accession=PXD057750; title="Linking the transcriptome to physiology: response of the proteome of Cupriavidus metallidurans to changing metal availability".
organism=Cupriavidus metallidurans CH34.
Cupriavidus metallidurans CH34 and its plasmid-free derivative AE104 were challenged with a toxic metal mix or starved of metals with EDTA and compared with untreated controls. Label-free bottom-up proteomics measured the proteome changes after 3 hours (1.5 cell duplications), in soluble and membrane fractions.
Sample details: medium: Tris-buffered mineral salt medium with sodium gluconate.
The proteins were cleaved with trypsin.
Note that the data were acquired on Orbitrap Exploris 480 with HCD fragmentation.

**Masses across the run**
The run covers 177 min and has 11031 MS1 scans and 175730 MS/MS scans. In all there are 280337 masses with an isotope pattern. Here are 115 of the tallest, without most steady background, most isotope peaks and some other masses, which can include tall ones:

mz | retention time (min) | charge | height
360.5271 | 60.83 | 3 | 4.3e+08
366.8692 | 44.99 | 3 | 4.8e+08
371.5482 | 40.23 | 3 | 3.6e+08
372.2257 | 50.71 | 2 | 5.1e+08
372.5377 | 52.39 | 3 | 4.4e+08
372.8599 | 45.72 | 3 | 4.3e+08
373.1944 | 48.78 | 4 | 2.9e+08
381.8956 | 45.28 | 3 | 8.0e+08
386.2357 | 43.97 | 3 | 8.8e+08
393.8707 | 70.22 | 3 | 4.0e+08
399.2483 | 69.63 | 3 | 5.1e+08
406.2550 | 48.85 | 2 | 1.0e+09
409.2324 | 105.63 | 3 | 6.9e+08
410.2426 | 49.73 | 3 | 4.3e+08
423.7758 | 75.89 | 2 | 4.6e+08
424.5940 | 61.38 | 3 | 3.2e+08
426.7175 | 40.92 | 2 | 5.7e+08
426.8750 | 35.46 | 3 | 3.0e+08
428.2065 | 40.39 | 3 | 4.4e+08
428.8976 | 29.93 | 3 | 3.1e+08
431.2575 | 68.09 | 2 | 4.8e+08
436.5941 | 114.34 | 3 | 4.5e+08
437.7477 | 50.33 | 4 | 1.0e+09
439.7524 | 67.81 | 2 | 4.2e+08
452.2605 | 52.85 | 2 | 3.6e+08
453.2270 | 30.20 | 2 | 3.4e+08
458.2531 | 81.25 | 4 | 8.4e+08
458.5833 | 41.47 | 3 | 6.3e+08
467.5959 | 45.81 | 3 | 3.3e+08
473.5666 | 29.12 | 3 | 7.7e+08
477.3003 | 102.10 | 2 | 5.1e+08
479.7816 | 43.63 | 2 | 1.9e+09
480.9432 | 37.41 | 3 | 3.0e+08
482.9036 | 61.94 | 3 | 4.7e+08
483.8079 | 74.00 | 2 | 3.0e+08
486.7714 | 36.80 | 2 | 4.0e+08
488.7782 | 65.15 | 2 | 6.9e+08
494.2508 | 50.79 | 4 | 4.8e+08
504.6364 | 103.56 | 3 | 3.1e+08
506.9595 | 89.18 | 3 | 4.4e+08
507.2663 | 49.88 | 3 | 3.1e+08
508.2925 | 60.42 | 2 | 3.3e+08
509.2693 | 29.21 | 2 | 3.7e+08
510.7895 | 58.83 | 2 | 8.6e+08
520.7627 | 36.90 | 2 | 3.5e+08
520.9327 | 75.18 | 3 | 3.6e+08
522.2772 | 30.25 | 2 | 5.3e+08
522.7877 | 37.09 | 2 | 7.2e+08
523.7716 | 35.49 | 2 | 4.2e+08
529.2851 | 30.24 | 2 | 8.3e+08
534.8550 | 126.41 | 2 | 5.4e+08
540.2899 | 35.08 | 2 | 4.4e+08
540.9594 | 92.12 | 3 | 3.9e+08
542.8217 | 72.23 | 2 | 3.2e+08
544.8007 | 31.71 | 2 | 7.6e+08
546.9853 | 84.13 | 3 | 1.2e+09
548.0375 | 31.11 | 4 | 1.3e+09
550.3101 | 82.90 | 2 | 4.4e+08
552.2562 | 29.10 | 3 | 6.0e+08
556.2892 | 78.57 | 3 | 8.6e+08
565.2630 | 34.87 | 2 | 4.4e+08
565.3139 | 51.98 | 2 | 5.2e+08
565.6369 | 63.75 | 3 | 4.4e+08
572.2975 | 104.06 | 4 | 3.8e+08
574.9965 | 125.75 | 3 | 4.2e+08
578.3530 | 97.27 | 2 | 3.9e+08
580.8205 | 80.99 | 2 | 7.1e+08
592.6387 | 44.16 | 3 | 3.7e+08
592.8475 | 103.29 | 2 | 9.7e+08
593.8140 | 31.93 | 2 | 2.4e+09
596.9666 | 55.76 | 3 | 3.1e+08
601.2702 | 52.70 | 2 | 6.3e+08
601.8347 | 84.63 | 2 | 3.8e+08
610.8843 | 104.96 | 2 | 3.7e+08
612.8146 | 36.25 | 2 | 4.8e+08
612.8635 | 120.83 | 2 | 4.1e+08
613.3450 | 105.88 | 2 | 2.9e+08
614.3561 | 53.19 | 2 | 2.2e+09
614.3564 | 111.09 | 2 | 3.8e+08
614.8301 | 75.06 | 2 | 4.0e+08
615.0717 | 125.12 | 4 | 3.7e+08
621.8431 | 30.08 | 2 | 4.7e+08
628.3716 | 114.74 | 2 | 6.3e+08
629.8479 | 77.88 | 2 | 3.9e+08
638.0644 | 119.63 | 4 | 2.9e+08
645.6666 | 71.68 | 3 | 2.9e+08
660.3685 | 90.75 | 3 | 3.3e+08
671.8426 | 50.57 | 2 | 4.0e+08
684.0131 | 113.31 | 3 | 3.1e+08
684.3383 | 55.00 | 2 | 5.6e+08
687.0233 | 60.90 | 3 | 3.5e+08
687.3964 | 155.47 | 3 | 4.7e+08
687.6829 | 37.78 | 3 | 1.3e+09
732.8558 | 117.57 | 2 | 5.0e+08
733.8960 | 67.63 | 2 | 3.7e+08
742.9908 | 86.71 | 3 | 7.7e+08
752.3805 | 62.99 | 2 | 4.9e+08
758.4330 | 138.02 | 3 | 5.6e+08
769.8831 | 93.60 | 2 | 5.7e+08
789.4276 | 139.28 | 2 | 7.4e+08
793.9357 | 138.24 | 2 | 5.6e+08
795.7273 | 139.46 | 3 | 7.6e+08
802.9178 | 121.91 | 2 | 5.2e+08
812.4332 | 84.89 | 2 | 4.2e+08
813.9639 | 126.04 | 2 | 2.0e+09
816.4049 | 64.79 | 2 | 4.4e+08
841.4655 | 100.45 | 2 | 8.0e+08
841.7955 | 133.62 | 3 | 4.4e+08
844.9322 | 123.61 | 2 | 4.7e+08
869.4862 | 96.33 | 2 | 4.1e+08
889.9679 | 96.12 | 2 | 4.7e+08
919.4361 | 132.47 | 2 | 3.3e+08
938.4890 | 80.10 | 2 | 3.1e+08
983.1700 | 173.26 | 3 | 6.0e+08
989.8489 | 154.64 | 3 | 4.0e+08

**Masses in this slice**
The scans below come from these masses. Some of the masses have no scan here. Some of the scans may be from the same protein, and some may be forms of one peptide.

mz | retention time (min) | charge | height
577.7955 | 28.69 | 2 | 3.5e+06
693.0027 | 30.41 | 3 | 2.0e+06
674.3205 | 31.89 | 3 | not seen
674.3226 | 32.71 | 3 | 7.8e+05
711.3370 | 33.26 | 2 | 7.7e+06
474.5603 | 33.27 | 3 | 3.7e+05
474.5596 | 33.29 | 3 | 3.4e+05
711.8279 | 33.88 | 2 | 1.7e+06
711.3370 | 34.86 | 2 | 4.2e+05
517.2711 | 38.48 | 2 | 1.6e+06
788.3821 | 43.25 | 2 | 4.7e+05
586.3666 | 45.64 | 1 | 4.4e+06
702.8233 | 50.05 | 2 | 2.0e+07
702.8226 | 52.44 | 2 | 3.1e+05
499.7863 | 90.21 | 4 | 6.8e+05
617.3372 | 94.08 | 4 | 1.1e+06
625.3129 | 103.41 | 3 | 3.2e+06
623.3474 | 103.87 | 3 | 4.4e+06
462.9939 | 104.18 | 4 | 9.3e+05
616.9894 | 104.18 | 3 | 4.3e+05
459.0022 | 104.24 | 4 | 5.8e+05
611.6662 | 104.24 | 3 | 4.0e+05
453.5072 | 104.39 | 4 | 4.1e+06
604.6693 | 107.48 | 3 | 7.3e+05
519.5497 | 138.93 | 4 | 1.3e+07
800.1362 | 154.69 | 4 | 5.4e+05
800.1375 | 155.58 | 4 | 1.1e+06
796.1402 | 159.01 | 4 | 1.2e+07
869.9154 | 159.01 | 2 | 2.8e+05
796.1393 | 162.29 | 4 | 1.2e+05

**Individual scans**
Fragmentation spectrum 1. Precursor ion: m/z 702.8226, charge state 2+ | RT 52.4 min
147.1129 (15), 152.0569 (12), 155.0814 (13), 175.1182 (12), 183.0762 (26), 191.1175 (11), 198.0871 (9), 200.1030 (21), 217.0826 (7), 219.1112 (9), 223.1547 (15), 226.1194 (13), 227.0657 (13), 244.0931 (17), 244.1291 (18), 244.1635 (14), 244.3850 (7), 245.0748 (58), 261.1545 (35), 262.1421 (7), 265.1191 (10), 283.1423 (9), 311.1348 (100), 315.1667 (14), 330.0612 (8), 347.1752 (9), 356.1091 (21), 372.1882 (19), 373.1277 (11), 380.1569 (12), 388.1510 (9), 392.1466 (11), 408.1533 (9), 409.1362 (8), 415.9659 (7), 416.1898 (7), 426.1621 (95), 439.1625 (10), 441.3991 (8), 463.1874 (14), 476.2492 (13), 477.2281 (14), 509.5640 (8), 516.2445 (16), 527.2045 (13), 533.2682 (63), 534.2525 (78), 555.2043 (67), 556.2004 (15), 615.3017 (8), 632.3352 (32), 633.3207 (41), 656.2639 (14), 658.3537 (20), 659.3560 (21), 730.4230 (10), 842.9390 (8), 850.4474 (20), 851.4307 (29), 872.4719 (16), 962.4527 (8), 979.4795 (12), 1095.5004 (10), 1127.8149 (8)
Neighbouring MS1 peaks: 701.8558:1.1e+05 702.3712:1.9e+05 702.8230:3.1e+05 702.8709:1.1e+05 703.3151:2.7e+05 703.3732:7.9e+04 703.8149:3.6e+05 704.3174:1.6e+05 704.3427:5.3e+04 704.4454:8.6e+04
Fragment annotation:
- b3, 311.13
- b4, 426.16
- b5, 555.20
- y5, 533.27
- internal DE, 245.07
- y2, 261.15
- y6, 632.34
- b2, 183.08
- internal AQ, 200.10
- y8, 850.45
- y3-NH3, 372.19
- y2-NH3, 244.13
- internal QD, 244.09
- y5-NH3, 516.24
- y1, 147.11
- internal AVGS, 315.17
- internal DE-H2O, 227.07
- a2, 155.08
- y4, 476.25
- y9, 979.48
- internal DEF, 392.15
- internal FA-CO, 191.12
- a3, 283.14
- internal FA, 219.11
- b4-H2O, 408.15
- y9-NH3, 962.45
- b4-NH3, 409.14
- internal DE-CO, 217.08
First choice: (-17.03)-QAQDEFAVGSQNK (0.99)

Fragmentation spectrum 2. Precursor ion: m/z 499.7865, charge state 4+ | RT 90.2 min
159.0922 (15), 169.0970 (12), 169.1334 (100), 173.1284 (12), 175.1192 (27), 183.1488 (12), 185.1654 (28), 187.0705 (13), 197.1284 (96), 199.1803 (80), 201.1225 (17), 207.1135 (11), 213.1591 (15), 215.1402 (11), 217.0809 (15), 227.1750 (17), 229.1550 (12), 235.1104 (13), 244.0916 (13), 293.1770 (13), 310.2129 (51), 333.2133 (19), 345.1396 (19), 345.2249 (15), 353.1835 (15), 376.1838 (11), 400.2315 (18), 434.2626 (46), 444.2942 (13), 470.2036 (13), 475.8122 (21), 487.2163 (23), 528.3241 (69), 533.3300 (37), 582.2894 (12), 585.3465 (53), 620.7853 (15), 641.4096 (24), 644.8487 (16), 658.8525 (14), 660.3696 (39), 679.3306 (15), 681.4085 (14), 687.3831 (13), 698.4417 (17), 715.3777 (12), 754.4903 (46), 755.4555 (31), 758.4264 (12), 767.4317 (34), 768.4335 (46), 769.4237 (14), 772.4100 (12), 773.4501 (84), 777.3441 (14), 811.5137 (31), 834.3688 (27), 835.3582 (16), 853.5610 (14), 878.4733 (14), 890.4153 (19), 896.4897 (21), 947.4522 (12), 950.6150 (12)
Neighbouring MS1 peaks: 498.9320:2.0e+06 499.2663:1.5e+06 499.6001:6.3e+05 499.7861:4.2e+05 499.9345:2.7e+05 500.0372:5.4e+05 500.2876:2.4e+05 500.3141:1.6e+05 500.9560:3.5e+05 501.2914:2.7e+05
Fragment annotation:
- y4, 528.32
- y6, 754.49
- y13++, 768.43
- b7, 834.37
- y5, 641.41
- y8++, 475.81
- y7, 853.56
- b8, 947.45
- y8, 950.62
First choice: AGK(+57.02)FDEEIVPVLIPQRK (0.45); else (+57.02)-AGKFDEEIVPVLIPQRK (0.25); else none of these (0.30)

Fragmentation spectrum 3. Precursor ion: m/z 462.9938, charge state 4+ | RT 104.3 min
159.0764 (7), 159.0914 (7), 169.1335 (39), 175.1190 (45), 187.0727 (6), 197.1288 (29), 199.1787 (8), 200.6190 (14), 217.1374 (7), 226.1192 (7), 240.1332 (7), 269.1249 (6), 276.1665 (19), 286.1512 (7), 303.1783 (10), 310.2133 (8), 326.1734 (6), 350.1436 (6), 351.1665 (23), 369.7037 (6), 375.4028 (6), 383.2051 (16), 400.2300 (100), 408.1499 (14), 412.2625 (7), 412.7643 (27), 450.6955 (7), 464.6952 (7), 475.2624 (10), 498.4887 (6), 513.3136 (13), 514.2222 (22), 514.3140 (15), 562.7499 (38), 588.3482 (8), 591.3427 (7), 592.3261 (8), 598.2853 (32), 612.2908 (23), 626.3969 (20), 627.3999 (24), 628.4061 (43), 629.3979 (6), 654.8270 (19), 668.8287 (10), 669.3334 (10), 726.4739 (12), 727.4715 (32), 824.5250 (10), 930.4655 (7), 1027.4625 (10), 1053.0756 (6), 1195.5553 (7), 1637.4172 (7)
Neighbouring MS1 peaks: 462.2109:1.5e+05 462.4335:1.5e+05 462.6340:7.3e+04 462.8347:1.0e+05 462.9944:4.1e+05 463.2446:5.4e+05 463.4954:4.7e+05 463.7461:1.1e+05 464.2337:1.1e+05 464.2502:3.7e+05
Fragment annotation:
- y3, 400.23
- y1, 175.12
- internal VP-CO, 169.13
- b10++, 562.75
- internal VP, 197.13
- b11++, 612.29
- b9++, 514.22
- y5, 626.40
- y3-NH3, 383.21
- b7++, 408.15
- y3++, 200.62
- y4, 513.31
- b12++ M+1, 669.33
- b12++, 668.83
- y2, 303.18
- internal IVP, 310.21
- internal PQ, 226.12
- b3-NH3, 240.13
- b8++, 464.70
- y2-NH3, 286.15
First choice: AGKFDEEIVPVLIPQR plus a calcium ion in place of two protons (+37.947 Da), site not determined (0.90)

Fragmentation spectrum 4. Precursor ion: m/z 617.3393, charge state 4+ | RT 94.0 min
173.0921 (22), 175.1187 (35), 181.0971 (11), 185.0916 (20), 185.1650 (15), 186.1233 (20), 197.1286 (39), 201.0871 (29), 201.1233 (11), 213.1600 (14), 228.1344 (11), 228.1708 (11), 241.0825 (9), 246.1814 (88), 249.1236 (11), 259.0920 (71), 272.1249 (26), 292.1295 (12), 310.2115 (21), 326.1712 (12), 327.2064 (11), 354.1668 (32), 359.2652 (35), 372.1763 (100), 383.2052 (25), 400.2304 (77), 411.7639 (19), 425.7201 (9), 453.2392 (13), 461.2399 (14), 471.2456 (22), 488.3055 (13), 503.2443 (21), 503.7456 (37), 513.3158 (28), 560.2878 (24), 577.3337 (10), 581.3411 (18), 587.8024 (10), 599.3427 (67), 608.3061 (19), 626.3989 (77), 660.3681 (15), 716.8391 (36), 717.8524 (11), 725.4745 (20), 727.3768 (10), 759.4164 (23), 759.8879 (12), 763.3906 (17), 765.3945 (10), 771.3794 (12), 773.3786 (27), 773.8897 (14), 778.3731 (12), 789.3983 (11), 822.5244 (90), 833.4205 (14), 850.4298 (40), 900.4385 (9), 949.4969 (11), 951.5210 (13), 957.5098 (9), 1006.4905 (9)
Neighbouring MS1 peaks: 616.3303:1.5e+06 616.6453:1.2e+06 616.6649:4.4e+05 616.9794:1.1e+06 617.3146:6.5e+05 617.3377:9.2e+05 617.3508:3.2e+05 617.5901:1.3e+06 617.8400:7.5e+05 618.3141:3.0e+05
Fragment annotation:
- internal EEI, 372.18
- y7, 822.52
- y3, 400.23
- y5, 626.40
- b13++, 716.84
- y1, 175.12
- internal EEI-H2O, 354.17
- b2, 201.09
- y4, 513.32
- b14++, 773.38
- b3, 272.12
- y3-NH3, 383.21
- internal EEIV, 471.25
- a2, 173.09
- internal IVP, 310.21
- y6, 725.47
- y7++, 411.76
- b11++, 587.80
- b8, 727.38
First choice: AEAAQKAGK(+57.02)FDEEIVPVLIPQR (0.45); else AEAAQK(+57.02)AGKFDEEIVPVLIPQR (0.25); else none of these (0.30)

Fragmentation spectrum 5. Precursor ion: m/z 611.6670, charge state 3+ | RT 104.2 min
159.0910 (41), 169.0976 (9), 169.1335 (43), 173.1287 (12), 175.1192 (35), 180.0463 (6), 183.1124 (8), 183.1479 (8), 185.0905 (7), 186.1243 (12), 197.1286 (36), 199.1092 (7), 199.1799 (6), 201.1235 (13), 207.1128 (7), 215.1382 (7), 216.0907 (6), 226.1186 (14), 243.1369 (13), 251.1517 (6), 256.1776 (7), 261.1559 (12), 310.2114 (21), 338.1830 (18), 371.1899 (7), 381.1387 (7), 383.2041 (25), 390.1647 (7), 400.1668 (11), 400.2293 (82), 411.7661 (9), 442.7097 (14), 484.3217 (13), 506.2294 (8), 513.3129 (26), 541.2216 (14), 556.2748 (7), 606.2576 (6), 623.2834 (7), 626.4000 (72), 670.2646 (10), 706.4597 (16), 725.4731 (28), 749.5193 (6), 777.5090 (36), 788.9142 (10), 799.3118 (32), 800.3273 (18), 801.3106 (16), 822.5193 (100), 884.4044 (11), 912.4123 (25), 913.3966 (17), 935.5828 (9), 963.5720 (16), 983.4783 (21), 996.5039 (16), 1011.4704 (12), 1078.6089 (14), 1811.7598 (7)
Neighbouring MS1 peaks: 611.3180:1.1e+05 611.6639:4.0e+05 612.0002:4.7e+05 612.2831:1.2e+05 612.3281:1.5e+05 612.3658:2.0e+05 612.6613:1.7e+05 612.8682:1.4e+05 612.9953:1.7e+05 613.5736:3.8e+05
Relative to scan 3, the neutral mass is about 15.97 Da lighter. The peaks in common include that scan's y1, y3, y4 and y5. Moved by the same mass, divided by the ion's charge: that scan's b7++ to 400.17.
Fragment annotation:
- y7, 822.52
- y3, 400.23
- y5, 626.40
- internal VP-CO, 169.13
- internal VP, 197.13
- y1, 175.12
- b7, 799.31
- y6, 725.47
- y4, 513.31
- y3-NH3, 383.20
- b8, 912.41
- internal IVP, 310.21
- a9, 983.48
- internal PQ, 226.12
- internal GK, 186.12
- b9, 1011.47
- b7++, 400.17
- y13++, 788.91
- y7++, 411.77
First choice: AGKFDEEIVPVLIPQR with a sodium ion in place of a proton (+21.982 Da); the site is not settled (0.90)

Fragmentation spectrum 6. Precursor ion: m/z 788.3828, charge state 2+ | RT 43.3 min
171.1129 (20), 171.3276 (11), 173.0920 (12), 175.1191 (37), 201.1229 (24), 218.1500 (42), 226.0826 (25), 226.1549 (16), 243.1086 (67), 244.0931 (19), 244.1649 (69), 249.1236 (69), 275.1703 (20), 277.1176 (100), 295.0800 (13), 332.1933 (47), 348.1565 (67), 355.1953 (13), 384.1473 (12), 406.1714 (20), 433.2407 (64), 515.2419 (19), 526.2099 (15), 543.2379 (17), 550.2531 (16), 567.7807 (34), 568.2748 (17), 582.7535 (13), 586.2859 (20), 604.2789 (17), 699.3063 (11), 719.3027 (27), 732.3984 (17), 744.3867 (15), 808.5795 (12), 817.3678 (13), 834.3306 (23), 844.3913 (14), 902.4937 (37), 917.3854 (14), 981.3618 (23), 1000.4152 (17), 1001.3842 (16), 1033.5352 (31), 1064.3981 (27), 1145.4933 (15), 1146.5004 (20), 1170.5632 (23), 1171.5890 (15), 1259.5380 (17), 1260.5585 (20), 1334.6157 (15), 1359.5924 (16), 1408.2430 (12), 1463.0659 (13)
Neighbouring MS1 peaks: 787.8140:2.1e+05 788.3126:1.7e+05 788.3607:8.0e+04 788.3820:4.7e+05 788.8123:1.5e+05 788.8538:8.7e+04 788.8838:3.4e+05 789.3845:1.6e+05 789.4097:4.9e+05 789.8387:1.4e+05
Fragment annotation:
- b2, 243.11
- y2, 218.15
- y9, 902.49
- y10, 1033.54
- b2-NH3, 226.08
- y2-NH3, 201.12
- b10 M+1, 1146.50
- b3, 406.17
- y7, 732.40
- b4, 543.24
- b11, 1259.54
- b4-NH3, 526.21
- b10, 1145.49
- b7, 844.39
First choice: NQYHMGITAENVAK (0.99)

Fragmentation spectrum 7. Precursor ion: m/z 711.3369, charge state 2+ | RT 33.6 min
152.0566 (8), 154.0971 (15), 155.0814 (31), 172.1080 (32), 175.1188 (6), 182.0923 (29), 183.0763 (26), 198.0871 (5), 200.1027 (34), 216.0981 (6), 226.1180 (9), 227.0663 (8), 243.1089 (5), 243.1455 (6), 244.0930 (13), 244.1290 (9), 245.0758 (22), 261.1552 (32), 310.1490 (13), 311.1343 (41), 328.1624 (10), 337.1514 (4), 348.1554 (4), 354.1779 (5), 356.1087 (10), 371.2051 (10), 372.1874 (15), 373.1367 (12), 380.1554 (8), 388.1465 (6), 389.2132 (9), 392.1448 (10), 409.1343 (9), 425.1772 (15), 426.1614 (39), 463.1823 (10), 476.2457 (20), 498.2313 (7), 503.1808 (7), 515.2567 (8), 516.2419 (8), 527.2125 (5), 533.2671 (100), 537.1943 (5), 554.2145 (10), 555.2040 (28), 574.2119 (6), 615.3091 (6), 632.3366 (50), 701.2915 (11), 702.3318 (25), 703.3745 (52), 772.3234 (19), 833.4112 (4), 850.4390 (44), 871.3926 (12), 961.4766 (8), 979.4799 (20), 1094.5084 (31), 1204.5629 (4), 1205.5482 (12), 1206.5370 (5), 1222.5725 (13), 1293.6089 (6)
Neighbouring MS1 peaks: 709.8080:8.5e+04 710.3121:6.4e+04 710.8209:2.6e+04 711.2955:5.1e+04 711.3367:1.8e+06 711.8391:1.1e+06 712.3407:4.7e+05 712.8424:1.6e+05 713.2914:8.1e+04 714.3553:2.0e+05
Against scan 1, this peptide measures about 17.03 Da heavier. The peaks in common include scan 1's y2, y4, y5, y6, y8 and y9. Shifted by that mass: that scan's b2 to 200.10, b3 to 328.16.
Fragment annotation:
- y5, 533.27
- y7, 703.37
- y6, 632.34
- y8, 850.44
- b3-NH3, 311.13
- b4-NH3, 426.16
- b2, 200.10
- y2, 261.16
- a2, 172.11
- y10, 1094.51
- b2-H2O, 182.09
- b5-NH3, 555.20
- b2-NH3, 183.08
- precursor-H2O++, 702.33
- internal DE, 245.08
- y4, 476.25
- y9, 979.48
- b7-H2O, 772.32
- b4-H2O, 425.18
- y3-NH3, 372.19
- y11, 1222.57
- internal QD, 244.09
- b3-H2O, 310.15
- internal QDE, 373.14
- y11-NH3, 1205.55
- b8-H2O, 871.39
- b6-H2O, 701.29
- b3, 328.16
- b5-H2O, 554.21
- internal DEF, 392.14
- internal DEFA, 463.18
- y3-H2O, 371.21
- y2-NH3, 244.13
- y3, 389.21
- y5-NH3, 516.24
- y5-H2O, 515.26
- internal DE-H2O, 227.07
- y9-H2O, 961.48
- y12, 1293.61
- internal SQ, 216.10
- y2-H2O, 243.15
- y6-NH3, 615.31
- internal QN, 243.11
- internal SQ-H2O, 198.09
- y8-NH3, 833.41
- internal EFA, 348.16
- y11-H2O, 1204.56
First choice: QAQDEFAVGSQNK (0.99)

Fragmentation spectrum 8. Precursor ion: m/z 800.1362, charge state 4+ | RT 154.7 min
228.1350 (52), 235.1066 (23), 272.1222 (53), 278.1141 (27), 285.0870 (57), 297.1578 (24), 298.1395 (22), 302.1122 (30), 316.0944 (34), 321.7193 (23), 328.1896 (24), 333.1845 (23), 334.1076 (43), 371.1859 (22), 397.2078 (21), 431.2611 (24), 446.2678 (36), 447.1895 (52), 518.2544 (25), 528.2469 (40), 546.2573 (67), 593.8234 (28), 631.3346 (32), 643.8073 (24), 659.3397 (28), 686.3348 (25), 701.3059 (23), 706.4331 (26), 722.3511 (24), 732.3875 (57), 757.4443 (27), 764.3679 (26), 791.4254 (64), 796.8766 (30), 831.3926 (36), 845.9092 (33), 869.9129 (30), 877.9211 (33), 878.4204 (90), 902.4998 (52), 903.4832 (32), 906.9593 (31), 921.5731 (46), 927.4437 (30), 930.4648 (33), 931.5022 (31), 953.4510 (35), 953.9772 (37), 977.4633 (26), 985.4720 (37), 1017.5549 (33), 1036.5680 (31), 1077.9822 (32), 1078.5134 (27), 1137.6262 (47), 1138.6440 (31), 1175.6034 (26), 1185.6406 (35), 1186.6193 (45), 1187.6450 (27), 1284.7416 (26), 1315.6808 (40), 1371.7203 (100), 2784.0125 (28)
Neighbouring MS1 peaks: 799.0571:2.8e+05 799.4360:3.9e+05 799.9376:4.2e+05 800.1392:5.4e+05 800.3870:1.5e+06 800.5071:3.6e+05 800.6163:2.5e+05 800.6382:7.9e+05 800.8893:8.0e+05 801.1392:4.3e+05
Fragment annotation:
- b5, 546.26
- y7, 732.39
- internal VDG, 272.12
- internal DSMI, 447.19
- y9, 902.50
- internal DSM, 334.11
- b5-H2O, 528.25
- internal DSM-H2O, 316.09
- b9, 930.46
- y15++, 877.92
- y15-CH4SO++, 845.91
- y18++, 1077.98
- y6, 631.33
- y16++, 927.44
- b6, 659.34
- y4, 431.26
- b3, 328.19
- b4-H2O, 397.21
First choice: LVDSMIVDGLWDVYNQYHM(+15.99)GITAENVAK (0.90)

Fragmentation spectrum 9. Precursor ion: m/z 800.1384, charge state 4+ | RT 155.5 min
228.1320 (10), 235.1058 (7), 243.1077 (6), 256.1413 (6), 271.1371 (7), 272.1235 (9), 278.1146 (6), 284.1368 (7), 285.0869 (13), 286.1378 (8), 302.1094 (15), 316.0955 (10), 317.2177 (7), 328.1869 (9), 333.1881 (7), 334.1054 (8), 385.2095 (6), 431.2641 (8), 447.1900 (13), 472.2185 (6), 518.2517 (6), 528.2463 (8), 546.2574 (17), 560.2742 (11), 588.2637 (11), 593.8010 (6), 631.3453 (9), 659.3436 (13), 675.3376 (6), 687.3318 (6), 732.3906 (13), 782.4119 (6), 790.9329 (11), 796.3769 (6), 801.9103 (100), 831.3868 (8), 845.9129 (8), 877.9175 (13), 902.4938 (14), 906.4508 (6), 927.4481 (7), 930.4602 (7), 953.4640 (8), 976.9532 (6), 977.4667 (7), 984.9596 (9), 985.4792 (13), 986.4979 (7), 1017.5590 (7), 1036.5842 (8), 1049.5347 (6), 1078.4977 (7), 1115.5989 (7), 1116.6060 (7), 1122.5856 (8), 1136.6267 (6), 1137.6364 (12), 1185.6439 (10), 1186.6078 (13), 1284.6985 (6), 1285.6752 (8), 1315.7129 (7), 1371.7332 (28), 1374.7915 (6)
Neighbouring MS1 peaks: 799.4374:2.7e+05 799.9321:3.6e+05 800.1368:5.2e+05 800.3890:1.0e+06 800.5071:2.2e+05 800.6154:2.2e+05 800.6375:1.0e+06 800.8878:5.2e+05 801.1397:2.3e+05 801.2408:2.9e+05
Same precursor as scan 8. Shared peaks include scan 8's b6, b9, y4, y6, y7, y9, y15++ and y16++.
Fragment annotation:
- b5, 546.26
- y9, 902.49
- y15++, 877.92
- internal DSMI, 447.19
- y11, 1186.61
- b6, 659.34
- y7, 732.39
- internal DSM-H2O, 316.10
- internal VDG, 272.12
- y17++, 984.96
- b3, 328.19
- y6, 631.35
- y11-CH4SO, 1122.59
- y4, 431.26
- internal DGL, 286.14
- y15-CH4SO++, 845.91
- b5-H2O, 528.25
- internal DSM, 334.11
- y16++, 927.45
- b9, 930.46
- y3, 317.22
- y12++, 675.34
- y11++, 593.80
- y14++, 796.38
- y10, 1049.53
- internal DGLW, 472.22
- internal IVDG, 385.21
First choice: LVDSMIVDGLWDVYNQYHM(+15.99)GITAENVAK (0.99)

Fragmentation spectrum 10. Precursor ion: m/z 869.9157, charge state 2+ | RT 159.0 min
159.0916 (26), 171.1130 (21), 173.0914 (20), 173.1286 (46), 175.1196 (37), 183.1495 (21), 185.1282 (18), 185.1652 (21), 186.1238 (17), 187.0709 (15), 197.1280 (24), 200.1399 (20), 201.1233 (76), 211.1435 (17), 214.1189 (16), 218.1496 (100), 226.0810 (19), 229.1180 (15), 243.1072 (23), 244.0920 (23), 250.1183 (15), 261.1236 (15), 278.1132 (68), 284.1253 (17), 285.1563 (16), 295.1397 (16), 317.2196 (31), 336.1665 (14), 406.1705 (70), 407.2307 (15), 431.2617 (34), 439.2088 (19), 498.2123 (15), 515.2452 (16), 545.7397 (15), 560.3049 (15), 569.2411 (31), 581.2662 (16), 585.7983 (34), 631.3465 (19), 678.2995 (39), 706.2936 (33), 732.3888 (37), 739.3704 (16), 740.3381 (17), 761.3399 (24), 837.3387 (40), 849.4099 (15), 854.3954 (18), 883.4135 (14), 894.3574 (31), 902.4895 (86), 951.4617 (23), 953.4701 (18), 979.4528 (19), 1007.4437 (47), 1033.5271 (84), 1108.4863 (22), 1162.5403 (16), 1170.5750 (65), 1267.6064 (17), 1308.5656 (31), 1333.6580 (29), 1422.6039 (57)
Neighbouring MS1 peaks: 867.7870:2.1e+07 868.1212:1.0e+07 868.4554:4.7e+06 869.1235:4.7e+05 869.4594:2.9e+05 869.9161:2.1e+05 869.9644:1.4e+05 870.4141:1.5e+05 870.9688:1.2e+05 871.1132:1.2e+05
Compared with scan 6, the neutral mass is about 163.07 Da heavier. Recurring here: scan 6's y2, y7, y9 and y10. Moved by the same mass: scan 6's b2 to 406.17 (b3 here), b3 to 569.24 (b4 here), b4 to 706.29 (b5 here), b7 to 1007.44 (b8 here), b10 to 1308.57 (b11 here).
Fragment annotation:
- y2, 218.15
- y9, 902.49
- y10, 1033.53
- y2-NH3, 201.12
- b3, 406.17
- b2, 278.11
- y11, 1170.58
- b12, 1422.60
- b8, 1007.44
- b6, 837.34
- a5, 678.30
- y7, 732.39
- y4, 431.26
- y11++, 585.80
- b5, 706.29
- b4, 569.24
- b11, 1308.57
- b7, 894.36
- y3, 317.22
- y12, 1333.66
- b13++, 761.34
- internal EN, 244.09
- internal NQ, 243.11
- b9, 1108.49
- internal GI, 171.11
- internal TA, 173.09
- y2-H2O, 200.14
- y6, 631.35
- internal EN-H2O, 226.08
- internal HMGI, 439.21
- internal NV-CO, 186.12
- internal NV, 214.12
- internal NVA, 285.16
- b10-H2O++, 581.27
- b9-H2O++, 545.74
- y5, 560.30
- a2, 250.12
First choice: YNQYHMGITAENVAK (0.99)

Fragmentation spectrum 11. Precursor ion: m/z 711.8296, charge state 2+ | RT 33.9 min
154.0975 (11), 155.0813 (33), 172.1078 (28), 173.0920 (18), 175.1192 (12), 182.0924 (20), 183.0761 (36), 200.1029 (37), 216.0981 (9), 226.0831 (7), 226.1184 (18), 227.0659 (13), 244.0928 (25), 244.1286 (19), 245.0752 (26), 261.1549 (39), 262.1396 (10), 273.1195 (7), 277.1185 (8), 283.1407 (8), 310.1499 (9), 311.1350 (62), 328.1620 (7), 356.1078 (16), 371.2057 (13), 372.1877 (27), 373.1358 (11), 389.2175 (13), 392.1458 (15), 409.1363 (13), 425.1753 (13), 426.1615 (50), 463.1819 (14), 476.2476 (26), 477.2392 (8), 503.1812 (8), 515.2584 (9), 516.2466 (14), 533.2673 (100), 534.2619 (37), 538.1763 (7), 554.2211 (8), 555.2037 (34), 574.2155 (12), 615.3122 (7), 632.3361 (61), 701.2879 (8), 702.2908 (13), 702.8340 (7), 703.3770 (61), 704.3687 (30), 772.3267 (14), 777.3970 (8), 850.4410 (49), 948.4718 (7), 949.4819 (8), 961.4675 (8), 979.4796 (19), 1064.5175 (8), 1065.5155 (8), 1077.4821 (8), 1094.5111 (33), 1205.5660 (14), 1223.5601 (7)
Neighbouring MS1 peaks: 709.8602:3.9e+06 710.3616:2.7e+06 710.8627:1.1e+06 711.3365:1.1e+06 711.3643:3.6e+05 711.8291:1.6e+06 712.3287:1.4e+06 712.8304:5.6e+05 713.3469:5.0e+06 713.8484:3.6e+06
Fragment annotation:
- y5, 533.27
- b3-NH3, 311.14
- y7, 703.38
- y6, 632.34
- b4-NH3, 426.16
- y8, 850.44
- y2, 261.15
- b2, 200.10
- b2-NH3, 183.08
- b5-NH3, 555.20
- y10, 1094.51
- a2, 172.11
- y3-NH3, 372.19
- y4, 476.25
- internal DE, 245.08
- internal QD, 244.09
- b2-H2O, 182.09
- y2-NH3, 244.13
- y9, 979.48
- internal DEF, 392.15
- y5-NH3, 516.25
- b7-H2O, 772.33
- internal DEFA, 463.18
- internal DE-H2O, 227.07
- b4-H2O, 425.18
- b6-H2O M+1, 702.29
- y3, 389.22
- y3-H2O, 371.21
- internal QDE, 373.14
- y5-H2O, 515.26
- internal SQ, 216.10
- b3-H2O, 310.15
- b5-H2O, 554.22
- y9-H2O, 961.47
- internal EF, 277.12
- y10-NH3, 1077.48
- b6-H2O, 701.29
- internal GSQ, 273.12
- b3, 328.16
- y6-NH3, 615.31
First choice: QAQDEFAVGSQNK at M+1 (0.90)

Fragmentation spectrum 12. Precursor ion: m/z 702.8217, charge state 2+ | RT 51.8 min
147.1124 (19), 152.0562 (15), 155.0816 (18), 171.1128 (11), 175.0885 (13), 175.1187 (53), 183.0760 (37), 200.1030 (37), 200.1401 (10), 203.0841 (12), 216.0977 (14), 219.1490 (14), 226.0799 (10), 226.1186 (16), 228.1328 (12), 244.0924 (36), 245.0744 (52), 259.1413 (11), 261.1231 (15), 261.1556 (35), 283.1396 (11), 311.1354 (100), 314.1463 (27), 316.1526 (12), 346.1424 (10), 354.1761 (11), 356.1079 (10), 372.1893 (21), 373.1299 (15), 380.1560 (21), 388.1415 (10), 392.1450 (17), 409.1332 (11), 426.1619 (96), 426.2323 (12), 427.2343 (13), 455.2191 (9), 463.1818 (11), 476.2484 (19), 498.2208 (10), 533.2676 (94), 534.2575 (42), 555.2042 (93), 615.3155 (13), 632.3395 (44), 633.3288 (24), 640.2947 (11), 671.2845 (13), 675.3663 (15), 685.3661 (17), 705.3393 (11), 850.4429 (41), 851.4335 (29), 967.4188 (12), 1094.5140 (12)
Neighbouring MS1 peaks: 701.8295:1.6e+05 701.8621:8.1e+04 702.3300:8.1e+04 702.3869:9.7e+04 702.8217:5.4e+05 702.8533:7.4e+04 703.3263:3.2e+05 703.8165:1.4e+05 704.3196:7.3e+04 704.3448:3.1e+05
The same precursor as scan 1. The peaks in common include scan 1's b4, b5, y1, y2, y4, y5, y6 and y8.
Fragment annotation:
- b3, 311.14
- b4, 426.16
- y5, 533.27
- b5, 555.20
- internal DE, 245.07
- y6, 632.34
- y8, 850.44
- internal AQ, 200.10
- b2, 183.08
- internal QD, 244.09
- y2, 261.16
- y3-NH3, 372.19
- y4, 476.25
- y1, 147.11
- a2, 155.08
- internal DEF, 392.15
- y7-H2O, 685.37
- internal SQ, 216.10
- y6-NH3, 615.32
- internal AVG, 228.13
- y10, 1094.51
- b4-NH3, 409.13
- a3, 283.14
- internal DEFA, 463.18
- internal AV, 171.11
First choice: (-17.03)-QAQDEFAVGSQNK (0.99)

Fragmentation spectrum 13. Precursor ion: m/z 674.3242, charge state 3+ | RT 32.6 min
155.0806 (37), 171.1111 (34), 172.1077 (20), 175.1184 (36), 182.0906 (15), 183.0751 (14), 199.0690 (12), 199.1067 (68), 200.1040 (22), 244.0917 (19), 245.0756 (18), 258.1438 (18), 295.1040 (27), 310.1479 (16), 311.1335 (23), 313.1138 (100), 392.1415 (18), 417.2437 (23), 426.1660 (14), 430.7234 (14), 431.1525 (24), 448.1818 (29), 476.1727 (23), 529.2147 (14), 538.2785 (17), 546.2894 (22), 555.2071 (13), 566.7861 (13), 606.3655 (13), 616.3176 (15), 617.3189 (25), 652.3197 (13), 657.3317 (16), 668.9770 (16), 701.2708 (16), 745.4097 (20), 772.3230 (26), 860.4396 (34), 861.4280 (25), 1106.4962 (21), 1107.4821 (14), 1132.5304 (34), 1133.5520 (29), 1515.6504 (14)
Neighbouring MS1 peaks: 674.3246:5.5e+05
Fragment annotation:
- y8, 860.44
- b7-H2O, 772.32
- y6, 617.32
- y4, 417.24
- b3-NH3, 311.13
- y5, 546.29
- b2, 200.10
- a2, 172.11
- y7, 745.41
- y2-NH3, 258.14
- internal DEF, 392.14
- y10++, 538.28
- b3-H2O, 310.15
- y12++, 616.32
- b2-H2O, 182.09
- b2-NH3, 183.08
- y8++, 430.72
- b4-NH3, 426.17
- b5-NH3, 555.21
- y11++, 566.79
First choice: QAQDEFAVGSQN(+0.98)KAEAAQK (0.98)

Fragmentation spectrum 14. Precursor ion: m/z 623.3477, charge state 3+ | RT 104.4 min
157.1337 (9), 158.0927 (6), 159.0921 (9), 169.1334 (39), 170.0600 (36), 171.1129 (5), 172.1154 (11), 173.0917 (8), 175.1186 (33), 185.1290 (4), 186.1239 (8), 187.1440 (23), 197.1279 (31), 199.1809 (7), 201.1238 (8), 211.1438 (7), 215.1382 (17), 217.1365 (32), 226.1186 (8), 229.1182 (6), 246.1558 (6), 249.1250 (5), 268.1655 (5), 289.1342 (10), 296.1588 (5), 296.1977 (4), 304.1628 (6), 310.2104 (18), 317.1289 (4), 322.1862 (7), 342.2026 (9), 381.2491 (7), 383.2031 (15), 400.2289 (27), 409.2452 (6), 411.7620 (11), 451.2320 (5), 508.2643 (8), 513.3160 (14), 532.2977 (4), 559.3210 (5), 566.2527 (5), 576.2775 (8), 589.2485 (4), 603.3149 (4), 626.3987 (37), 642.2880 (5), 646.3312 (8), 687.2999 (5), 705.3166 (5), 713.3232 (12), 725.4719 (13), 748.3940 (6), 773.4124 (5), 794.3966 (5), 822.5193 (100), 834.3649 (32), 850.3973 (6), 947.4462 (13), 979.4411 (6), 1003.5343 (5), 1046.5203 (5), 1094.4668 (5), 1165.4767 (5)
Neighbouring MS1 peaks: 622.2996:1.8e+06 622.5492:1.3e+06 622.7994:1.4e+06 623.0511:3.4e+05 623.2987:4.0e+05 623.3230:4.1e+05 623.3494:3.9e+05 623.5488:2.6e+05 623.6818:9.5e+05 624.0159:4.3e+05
Compared with scan 3, the neutral mass is about 19.08 Da heavier. The peaks in common include scan 3's y1, y3, y4 and y5.
Fragment annotation:
- y7, 822.52
- internal VP-CO, 169.13
- y5, 626.40
- y1, 175.12
- b7, 834.36
- internal VP, 197.13
- y3, 400.23
- internal IVP, 310.21
- y3-NH3, 383.20
- y4, 513.32
- b8, 947.45
- y6, 725.47
- y7++, 411.76
- internal EIV, 342.20
- internal PQ, 226.12
- b5, 576.28
- internal IP, 211.14
- y1-NH3, 158.09
- b9, 1046.52
- b6, 705.32
- b6-H2O, 687.30
- internal VPV, 296.20
First choice: AGK(+57.02)FDEEIVPVLIPQR (0.55); else (+57.02)-AGKFDEEIVPVLIPQR (0.15); else none of these (0.30)

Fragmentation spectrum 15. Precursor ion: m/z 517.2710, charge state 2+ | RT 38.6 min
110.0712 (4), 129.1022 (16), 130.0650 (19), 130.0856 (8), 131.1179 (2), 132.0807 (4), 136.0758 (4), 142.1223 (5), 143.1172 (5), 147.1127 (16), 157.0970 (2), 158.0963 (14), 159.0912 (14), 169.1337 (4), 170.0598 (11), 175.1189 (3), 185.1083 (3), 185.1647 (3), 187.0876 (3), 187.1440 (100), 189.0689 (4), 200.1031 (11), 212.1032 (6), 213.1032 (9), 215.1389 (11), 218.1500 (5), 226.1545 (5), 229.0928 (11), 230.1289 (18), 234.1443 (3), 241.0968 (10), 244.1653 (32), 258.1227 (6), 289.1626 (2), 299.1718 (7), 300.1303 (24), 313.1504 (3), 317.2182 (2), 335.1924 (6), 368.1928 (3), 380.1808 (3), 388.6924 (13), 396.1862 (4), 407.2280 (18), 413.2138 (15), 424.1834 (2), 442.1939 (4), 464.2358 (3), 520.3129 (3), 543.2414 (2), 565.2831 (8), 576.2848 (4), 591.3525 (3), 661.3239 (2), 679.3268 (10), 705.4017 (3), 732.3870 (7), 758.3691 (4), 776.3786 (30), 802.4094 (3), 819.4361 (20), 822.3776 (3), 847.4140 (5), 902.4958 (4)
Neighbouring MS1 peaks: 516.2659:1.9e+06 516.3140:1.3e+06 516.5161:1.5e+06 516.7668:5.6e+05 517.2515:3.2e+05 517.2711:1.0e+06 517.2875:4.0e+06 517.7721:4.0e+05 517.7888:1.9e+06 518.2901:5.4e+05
Relative to scan 6, this peptide measures about 542.22 Da lighter. Recurring here: scan 6's y2, y7 and y9.
Fragment annotation:
- y1, 147.11
- y1-H2O, 129.10
- y1-NH3, 130.09
- y7, 732.39
- y2, 218.15
- b2, 189.07
- y9, 902.50
- y3, 317.22
First choice: MGITAENVAK (0.90)

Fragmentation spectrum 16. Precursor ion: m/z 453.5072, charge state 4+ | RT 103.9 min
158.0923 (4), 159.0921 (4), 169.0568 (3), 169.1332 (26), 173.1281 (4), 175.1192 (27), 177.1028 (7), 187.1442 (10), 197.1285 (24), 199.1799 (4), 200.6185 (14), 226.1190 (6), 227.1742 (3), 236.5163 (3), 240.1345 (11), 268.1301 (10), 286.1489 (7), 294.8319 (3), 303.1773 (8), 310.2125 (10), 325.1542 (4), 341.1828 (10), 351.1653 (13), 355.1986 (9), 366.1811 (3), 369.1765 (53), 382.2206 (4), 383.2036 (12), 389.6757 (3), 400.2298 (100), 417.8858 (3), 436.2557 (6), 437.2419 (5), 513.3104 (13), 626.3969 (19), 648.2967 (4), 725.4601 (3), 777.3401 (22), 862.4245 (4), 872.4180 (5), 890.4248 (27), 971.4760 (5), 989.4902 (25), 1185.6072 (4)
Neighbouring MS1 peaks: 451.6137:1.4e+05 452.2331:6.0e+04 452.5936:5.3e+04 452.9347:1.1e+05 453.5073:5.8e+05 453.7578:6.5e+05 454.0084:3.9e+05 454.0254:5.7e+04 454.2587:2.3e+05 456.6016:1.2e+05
Against scan 5, this peptide measures about 21.98 Da lighter. The peaks in common include that scan's y1, y3, y4, y5 and y6. Moved by the same mass: that scan's b7 to 777.34, b8 to 890.42, b9 to 989.49.
Fragment annotation:
- y3, 400.23
- y1, 175.12
- b8, 890.42
- internal VP-CO, 169.13
- b9, 989.49
- internal VP, 197.13
- b7, 777.34
- y5, 626.40
- y3++, 200.62
- y4, 513.31
- y3-NH3, 383.20
- b3-NH3, 240.13
- internal IVP, 310.21
- y2, 303.18
- y2-NH3, 286.15
- internal PQ, 226.12
- b8-H2O, 872.42
- b9-H2O, 971.48
- a8, 862.42
- b6, 648.30
- internal LI-CO, 199.18
- b11, 1185.61
- y1-NH3, 158.09
- y3-H2O, 382.22
- y6, 725.46
- internal LI, 227.17
First choice: AGKFDEEIVPVLIPQR (0.99)

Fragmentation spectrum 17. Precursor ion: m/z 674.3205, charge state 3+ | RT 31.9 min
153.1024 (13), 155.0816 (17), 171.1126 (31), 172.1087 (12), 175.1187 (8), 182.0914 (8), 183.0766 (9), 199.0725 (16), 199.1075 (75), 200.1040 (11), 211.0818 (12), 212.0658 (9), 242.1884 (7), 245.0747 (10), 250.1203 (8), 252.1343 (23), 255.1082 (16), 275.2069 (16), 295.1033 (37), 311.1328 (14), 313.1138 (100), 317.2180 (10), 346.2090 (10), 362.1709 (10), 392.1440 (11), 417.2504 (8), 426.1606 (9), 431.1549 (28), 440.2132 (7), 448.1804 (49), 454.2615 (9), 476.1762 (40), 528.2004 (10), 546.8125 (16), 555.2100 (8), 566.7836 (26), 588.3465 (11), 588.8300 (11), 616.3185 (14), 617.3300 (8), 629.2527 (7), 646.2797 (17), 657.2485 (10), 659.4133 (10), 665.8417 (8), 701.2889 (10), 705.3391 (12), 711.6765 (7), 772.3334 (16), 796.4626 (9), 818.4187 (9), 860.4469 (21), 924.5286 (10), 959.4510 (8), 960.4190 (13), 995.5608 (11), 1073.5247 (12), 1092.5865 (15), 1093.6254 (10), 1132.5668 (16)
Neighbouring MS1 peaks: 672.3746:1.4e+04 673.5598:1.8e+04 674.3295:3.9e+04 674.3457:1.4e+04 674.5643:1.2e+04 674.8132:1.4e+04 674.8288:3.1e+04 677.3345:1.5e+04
The same precursor as scan 13. Recurring here: scan 13's b2, y4, y6, y8, y11++ and y12++.
Fragment annotation:
- y11++, 566.78
- y8, 860.45
- y11, 1132.57
- b7-H2O, 772.33
- b3-NH3, 311.13
- y12++, 616.32
- a2, 172.11
- internal DEF, 392.14
- b2, 200.10
- y3, 346.21
- b6-H2O, 701.29
- b2-NH3, 183.08
- b4-NH3, 426.16
- b5-NH3, 555.21
- y4, 417.25
- y6, 617.33
- b2-H2O, 182.09
First choice: QAQDEFAVGSQN(+0.98)KAEAAQK (0.90)

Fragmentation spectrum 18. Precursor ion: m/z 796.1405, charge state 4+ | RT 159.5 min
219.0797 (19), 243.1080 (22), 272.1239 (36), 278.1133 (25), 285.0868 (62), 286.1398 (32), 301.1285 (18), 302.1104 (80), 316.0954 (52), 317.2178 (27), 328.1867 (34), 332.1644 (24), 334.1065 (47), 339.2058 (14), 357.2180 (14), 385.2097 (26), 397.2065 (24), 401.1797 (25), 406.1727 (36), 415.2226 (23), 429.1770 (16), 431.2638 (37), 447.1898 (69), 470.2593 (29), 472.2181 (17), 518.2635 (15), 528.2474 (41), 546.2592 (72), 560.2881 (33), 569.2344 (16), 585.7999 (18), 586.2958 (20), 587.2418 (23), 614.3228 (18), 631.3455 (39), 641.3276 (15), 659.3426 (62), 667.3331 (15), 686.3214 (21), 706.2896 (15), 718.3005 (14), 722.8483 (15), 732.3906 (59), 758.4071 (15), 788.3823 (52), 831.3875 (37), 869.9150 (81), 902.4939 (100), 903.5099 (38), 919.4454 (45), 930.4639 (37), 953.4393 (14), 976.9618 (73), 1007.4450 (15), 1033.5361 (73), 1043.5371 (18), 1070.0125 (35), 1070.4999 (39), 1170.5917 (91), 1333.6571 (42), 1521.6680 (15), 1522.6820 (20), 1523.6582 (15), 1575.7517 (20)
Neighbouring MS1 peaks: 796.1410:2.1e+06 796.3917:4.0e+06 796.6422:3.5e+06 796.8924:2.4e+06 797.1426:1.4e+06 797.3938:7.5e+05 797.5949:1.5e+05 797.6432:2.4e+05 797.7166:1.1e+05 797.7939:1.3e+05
Relative to scan 8, this peptide measures about 15.98 Da lighter. Recurring here: scan 8's b3, b5, b6, b9, y4, y6, y7 and y9. Shifted by that mass, divided by the ion's charge: scan 8's y15++ to 869.92, y16++ to 919.45, y18++ to 1070.01.
Fragment annotation:
- y9, 902.49
- y11, 1170.59
- y15++, 869.92
- y10, 1033.54
- y17++, 976.96
- b5, 546.26
- internal DSMI, 447.19
- b6, 659.34
- y7, 732.39
- internal DSM-H2O, 316.10
- y14++, 788.38
- internal DSM, 334.11
- y16++, 919.45
- y12, 1333.66
- b5-H2O, 528.25
- y6, 631.35
- b9, 930.46
- y4, 431.26
- internal VDG, 272.12
- internal YNQ, 406.17
- y18++, 1070.01
- b3, 328.19
- internal DGL, 286.14
- y3, 317.22
- internal IVDG, 385.21
- internal WDV, 401.18
- internal YN, 278.11
- internal SMI, 332.16
- b4-H2O, 397.21
- b4, 415.22
- internal NQ, 243.11
- y14, 1575.75
- internal SM, 219.08
- y11++, 585.80
- b10, 1043.54
- internal YH, 301.13
- internal DGLW, 472.22
- internal YNQY, 569.23
- a5, 518.26
- y12++, 667.33
- y13-NH3++, 722.85
- b6-H2O, 641.33
- b7, 758.41
First choice: LVDSMIVDGLWDVYNQYHMGITAENVAK (0.99)

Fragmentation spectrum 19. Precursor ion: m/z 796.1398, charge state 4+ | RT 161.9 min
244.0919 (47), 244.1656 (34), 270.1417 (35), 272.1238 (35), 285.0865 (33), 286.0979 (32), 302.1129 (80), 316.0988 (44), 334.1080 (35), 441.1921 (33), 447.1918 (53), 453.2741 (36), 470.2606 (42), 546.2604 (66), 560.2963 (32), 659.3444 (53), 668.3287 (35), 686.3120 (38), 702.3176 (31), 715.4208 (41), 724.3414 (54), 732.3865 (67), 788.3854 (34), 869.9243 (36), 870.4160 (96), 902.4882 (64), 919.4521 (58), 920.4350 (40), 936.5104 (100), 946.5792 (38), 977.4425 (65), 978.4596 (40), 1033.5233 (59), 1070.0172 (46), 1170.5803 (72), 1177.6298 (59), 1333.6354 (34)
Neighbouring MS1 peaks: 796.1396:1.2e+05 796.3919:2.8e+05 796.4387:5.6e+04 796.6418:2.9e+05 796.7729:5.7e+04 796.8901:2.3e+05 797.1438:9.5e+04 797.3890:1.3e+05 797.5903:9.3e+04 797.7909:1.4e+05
The same precursor as scan 18, but 2 min later. Shared peaks include that scan's y9, y10, y11, y12, y14++, y15++, y16++ and y18++.
Fragment annotation:
- y11, 1170.58
- y7, 732.39
- b5, 546.26
- y9, 902.49
- y10, 1033.52
- y16++, 919.45
- b6, 659.34
- internal DSMI, 447.19
- y18++, 1070.02
- internal DSM-H2O, 316.10
- y15++, 869.92
- internal VDG, 272.12
- internal DSM, 334.11
- y12, 1333.64
- y14++, 788.39
- y5, 560.30
First choice: LVDSMIVDGLWDVYNQYHMGITAENVAK (0.90)

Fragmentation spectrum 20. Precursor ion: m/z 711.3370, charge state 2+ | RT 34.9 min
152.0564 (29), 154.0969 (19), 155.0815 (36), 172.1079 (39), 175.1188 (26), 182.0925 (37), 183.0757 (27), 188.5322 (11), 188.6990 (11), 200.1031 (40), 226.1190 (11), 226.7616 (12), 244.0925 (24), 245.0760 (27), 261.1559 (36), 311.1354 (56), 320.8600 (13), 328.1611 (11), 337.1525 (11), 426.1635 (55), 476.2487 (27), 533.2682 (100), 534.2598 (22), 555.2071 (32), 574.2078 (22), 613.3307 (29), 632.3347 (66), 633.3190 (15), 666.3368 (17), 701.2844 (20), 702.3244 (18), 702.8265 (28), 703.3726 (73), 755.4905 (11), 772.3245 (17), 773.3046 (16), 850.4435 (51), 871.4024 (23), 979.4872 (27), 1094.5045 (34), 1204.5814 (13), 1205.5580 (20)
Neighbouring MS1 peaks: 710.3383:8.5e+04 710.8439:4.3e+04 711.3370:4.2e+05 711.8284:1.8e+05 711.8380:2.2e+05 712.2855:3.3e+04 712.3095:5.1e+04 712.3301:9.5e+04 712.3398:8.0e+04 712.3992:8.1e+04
Same precursor as scan 7. Shared peaks include that scan's y2, y4, y5, y6, y7, y8, y9 and y10.
Fragment annotation:
- y5, 533.27
- y7, 703.37
- y6, 632.33
- b3-NH3, 311.14
- b4-NH3, 426.16
- y8, 850.44
- b2, 200.10
- a2, 172.11
- b2-H2O, 182.09
- y2, 261.16
- y10, 1094.50
- b5-NH3, 555.21
- precursor-NH3++, 702.83
- internal DE, 245.08
- y9, 979.49
- b2-NH3, 183.08
- y4, 476.25
- internal QD, 244.09
- b8-H2O, 871.40
- b6-H2O, 701.28
- y11-NH3, 1205.56
- precursor-H2O++, 702.32
- b7-H2O, 772.32
- b7-NH3, 773.30
- b3, 328.16
First choice: QAQDEFAVGSQNK (0.99)

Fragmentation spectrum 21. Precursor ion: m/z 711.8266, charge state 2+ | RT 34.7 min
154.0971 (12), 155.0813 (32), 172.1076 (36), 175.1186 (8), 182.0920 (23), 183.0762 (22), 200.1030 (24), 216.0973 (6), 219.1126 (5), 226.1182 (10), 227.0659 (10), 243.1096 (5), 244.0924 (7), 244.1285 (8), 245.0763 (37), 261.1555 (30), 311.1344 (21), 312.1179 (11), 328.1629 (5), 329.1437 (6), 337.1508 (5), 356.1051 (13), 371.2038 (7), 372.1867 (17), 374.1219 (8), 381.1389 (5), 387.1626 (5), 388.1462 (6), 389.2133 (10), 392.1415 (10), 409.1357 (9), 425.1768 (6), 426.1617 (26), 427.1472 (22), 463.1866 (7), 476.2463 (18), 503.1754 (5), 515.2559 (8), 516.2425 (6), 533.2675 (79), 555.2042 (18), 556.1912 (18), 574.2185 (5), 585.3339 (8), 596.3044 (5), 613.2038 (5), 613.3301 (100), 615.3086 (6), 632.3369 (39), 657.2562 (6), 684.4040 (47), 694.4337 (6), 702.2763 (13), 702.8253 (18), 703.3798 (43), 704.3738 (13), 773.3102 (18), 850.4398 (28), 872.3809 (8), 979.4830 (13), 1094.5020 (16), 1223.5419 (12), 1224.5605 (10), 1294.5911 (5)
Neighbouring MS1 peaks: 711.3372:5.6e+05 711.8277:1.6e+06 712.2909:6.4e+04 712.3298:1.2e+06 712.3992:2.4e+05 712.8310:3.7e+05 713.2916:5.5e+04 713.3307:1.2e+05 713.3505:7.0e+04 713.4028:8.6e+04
Compared with scan 20, the neutral mass is about 0.98 Da heavier. Shared peaks include that scan's y2, y4, y5, y6, y7, y8, y9 and y10. Shifted by that mass: that scan's b3 to 329.14.
Fragment annotation:
- y5, 533.27
- y7, 703.38
- y6, 632.34
- internal Q(+0.98)D, 245.08
- a2, 172.11
- y2, 261.16
- y8, 850.44
- b4-H2O, 426.16
- b2, 200.10
- b2-H2O, 182.09
- b2-NH3, 183.08
- b4-NH3, 427.15
- b3-H2O, 311.13
- precursor-H2O++, 702.83
- b7-H2O, 773.31
- b5-NH3, 556.19
- b5-H2O, 555.20
- y4, 476.25
- y3-NH3, 372.19
- y10, 1094.50
- y9, 979.48
- b6-H2O, 702.28
- y11, 1223.54
- b3-NH3, 312.12
- y3, 389.21
- internal DEF, 392.14
- y2-NH3, 244.13
- y5-H2O, 515.26
- internal Q(+0.98)DE, 374.12
- b8-H2O, 872.38
- y3-H2O, 371.20
- y5-NH3, 516.24
- y6-NH3, 615.31
- b3, 329.14
- internal SQ, 216.10
- internal FA, 219.11
- internal GSQN, 387.16
- internal QN, 243.11
- y12, 1294.59
First choice: QAQ(+0.98)DEFAVGSQNK (0.99)

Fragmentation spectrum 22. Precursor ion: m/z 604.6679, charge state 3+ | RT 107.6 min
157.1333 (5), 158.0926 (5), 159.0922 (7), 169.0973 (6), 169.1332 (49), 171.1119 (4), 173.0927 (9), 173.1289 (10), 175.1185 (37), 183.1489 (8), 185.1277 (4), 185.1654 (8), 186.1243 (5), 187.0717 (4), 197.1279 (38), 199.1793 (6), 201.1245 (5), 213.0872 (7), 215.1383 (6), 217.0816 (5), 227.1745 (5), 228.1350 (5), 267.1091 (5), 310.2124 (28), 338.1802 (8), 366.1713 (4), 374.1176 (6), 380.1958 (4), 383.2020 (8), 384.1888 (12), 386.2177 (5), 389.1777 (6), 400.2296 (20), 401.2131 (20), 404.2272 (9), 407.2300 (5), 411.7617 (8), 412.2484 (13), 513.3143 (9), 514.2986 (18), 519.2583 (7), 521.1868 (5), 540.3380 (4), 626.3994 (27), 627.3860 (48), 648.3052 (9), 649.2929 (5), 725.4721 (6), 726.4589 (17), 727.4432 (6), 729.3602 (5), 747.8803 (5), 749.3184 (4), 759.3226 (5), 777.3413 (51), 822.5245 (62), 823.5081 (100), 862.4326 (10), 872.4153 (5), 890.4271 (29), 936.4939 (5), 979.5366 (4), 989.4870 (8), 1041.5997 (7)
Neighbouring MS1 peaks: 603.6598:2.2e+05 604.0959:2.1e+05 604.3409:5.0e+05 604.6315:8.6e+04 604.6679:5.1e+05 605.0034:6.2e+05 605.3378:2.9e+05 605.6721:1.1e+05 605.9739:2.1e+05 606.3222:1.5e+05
Relative to scan 16, this peptide measures about 0.98 Da heavier. The peaks in common include that scan's b6, b7, b8, b9 and y1. Moved by the same mass: scan 16's y3 to 401.21, y4 to 514.30, y5 to 627.39, y6 to 726.46.
Fragment annotation:
- y7, 823.51
- b7, 777.34
- internal VP-CO, 169.13
- y5, 627.39
- internal VP, 197.13
- y1, 175.12
- b8, 890.43
- internal IVP, 310.21
- y3, 401.21
- y4, 514.30
- y6, 726.46
- y7++, 412.25
- y3-NH3, 384.19
- a8, 862.43
- b6, 648.31
- b4, 404.23
- b9, 989.49
- y3-H2O, 383.20
- b5, 519.26
- b7++, 389.18
- internal DEE, 374.12
- internal LI-CO, 199.18
- b8-H2O, 872.42
- internal FDEE, 521.19
- internal GK, 186.12
- internal LI, 227.17
- b7-H2O, 759.32
- y1-NH3, 158.09
- b4-H2O, 386.22
First choice: AGKFDEEIVPVLIPQ(+0.98)R (0.98)

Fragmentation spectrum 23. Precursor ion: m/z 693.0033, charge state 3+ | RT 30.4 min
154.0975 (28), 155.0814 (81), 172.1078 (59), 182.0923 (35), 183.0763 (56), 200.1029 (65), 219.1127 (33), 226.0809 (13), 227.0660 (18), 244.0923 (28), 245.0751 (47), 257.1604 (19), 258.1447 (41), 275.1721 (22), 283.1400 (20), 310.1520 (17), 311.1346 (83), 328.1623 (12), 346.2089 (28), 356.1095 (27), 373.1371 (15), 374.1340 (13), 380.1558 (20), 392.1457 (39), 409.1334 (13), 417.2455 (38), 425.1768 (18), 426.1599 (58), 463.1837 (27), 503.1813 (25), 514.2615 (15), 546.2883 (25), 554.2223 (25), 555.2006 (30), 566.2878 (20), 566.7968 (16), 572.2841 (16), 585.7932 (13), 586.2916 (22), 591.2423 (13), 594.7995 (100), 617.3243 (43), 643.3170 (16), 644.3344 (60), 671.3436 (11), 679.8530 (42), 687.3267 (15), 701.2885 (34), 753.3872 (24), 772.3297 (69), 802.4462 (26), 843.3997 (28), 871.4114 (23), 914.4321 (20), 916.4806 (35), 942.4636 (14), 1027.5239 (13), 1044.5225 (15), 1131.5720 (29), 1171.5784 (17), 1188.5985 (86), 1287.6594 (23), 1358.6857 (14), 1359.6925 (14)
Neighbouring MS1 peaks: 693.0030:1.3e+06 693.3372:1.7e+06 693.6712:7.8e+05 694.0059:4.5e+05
Compared with scan 13, this peptide measures about 56.04 Da heavier. Recurring here: scan 13's b2, y4, y5 and y6. Moved by the same mass, divided by the ion's charge: scan 13's y8 to 916.48, y10++ to 566.29, y11++ to 594.80, y12++ to 644.33.
Fragment annotation:
- y11++, 594.80
- y11, 1188.60
- b3-NH3, 311.13
- b7-H2O, 772.33
- b2, 200.10
- y12++, 644.33
- a2, 172.11
- b4-NH3, 426.16
- b2-NH3, 183.08
- internal DE, 245.08
- y6, 617.32
- y13++, 679.85
- y2-NH3, 258.14
- internal DEF, 392.15
- y4, 417.25
- b2-H2O, 182.09
- y8, 916.48
- b6-H2O, 701.29
- internal FA, 219.11
- b5-NH3, 555.20
- y10, 1131.57
- y3, 346.21
- internal QD, 244.09
- internal DEFA, 463.18
- y7, 802.45
- y5, 546.29
- b5-H2O, 554.22
- y14++, 753.39
- y12, 1287.66
- y2, 275.17
- y11-NH3++, 586.29
- y10++, 566.29
- y2-H2O, 257.16
- internal DE-H2O, 227.07
- b4-H2O, 425.18
- y11-NH3, 1171.58
- b3-H2O, 310.15
- y9-NH3++, 514.26
- precursor-NH3+++, 687.33
- internal QDE, 373.14
- y13 M+1, 1359.69
- y13, 1358.69
- y9-NH3, 1027.52
- y11-H2O++, 585.79
- internal DEF-H2O, 374.13
- b3, 328.16
- y13-NH3++, 671.34
First choice: QAQDEFAVGSQNK(+57.02)AEAAQK (0.90)

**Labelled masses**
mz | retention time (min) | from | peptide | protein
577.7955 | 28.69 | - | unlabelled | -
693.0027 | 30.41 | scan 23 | QAQDEFAVGSQNK(+57.02)AEAAQK | phaA
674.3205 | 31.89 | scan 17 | QAQDEFAVGSQN(+0.98)KAEAAQK | phaA
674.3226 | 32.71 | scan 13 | QAQDEFAVGSQN(+0.98)KAEAAQK | phaA
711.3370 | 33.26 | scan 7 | QAQDEFAVGSQNK | phaA
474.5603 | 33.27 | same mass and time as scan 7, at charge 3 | QAQDEFAVGSQNK | phaA
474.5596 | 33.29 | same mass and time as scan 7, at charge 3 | QAQDEFAVGSQNK | phaA
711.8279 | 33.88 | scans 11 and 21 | QAQ(+0.98)DEFAVGSQNK | phaA
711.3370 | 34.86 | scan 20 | QAQDEFAVGSQNK | phaA
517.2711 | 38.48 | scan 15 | MGITAENVAK | phaA
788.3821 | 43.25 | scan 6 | NQYHMGITAENVAK | phaA
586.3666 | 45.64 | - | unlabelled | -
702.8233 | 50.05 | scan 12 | (-17.03)-QAQDEFAVGSQNK | phaA
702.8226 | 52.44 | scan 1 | (-17.03)-QAQDEFAVGSQNK | phaA
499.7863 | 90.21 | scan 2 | AGK(+57.02)FDEEIVPVLIPQRK (only a guess) | phaA, if the peptide is right
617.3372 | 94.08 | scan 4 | AEAAQKAGK(+57.02)FDEEIVPVLIPQR (only a guess) | phaA, if the peptide is right
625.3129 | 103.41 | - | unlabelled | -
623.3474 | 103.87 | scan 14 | AGK(+57.02)FDEEIVPVLIPQR (uncertain) | phaA, if the peptide is right
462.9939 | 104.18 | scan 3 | AGKFDEEIVPVLIPQR plus a calcium ion in place of two protons (+37.947 Da), site not determined | phaA
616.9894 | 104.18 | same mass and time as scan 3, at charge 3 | AGKFDEEIVPVLIPQR and a calcium ion in place of two protons (+37.947 Da), position not fixed by the fragments | phaA
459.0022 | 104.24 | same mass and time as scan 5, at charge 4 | AGKFDEEIVPVLIPQR and a sodium ion in place of a proton (+21.982 Da), position not fixed by the fragments | phaA
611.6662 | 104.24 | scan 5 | AGKFDEEIVPVLIPQR with a sodium ion in place of a proton (+21.982 Da) (unlocalised) | phaA
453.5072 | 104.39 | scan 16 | AGKFDEEIVPVLIPQR | phaA
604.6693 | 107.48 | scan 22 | AGKFDEEIVPVLIPQ(+0.98)R | phaA
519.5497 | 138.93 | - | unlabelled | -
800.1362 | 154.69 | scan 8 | LVDSMIVDGLWDVYNQYHM(+15.99)GITAENVAK | phaA
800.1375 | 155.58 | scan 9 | LVDSMIVDGLWDVYNQYHM(+15.99)GITAENVAK | phaA
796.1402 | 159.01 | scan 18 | LVDSMIVDGLWDVYNQYHMGITAENVAK | phaA
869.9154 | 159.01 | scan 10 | YNQYHMGITAENVAK | phaA
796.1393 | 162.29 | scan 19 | LVDSMIVDGLWDVYNQYHMGITAENVAK | phaA

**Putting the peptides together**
- Scans 1, 3, 5, 6, 7, 8, 9, 10, 11, 12, 13, 15, 16, 17, 18, 19, 20, 21, 22 and 23: 7 peptides of Acetyl-CoA acetyltransferase (Acetoacetyl-CoA thiolase) (phaA, Q1LNN6). These scans cover residues 139-166 and 173-207 of its 393 residues. Scans 2, 4 and 14 may belong here too.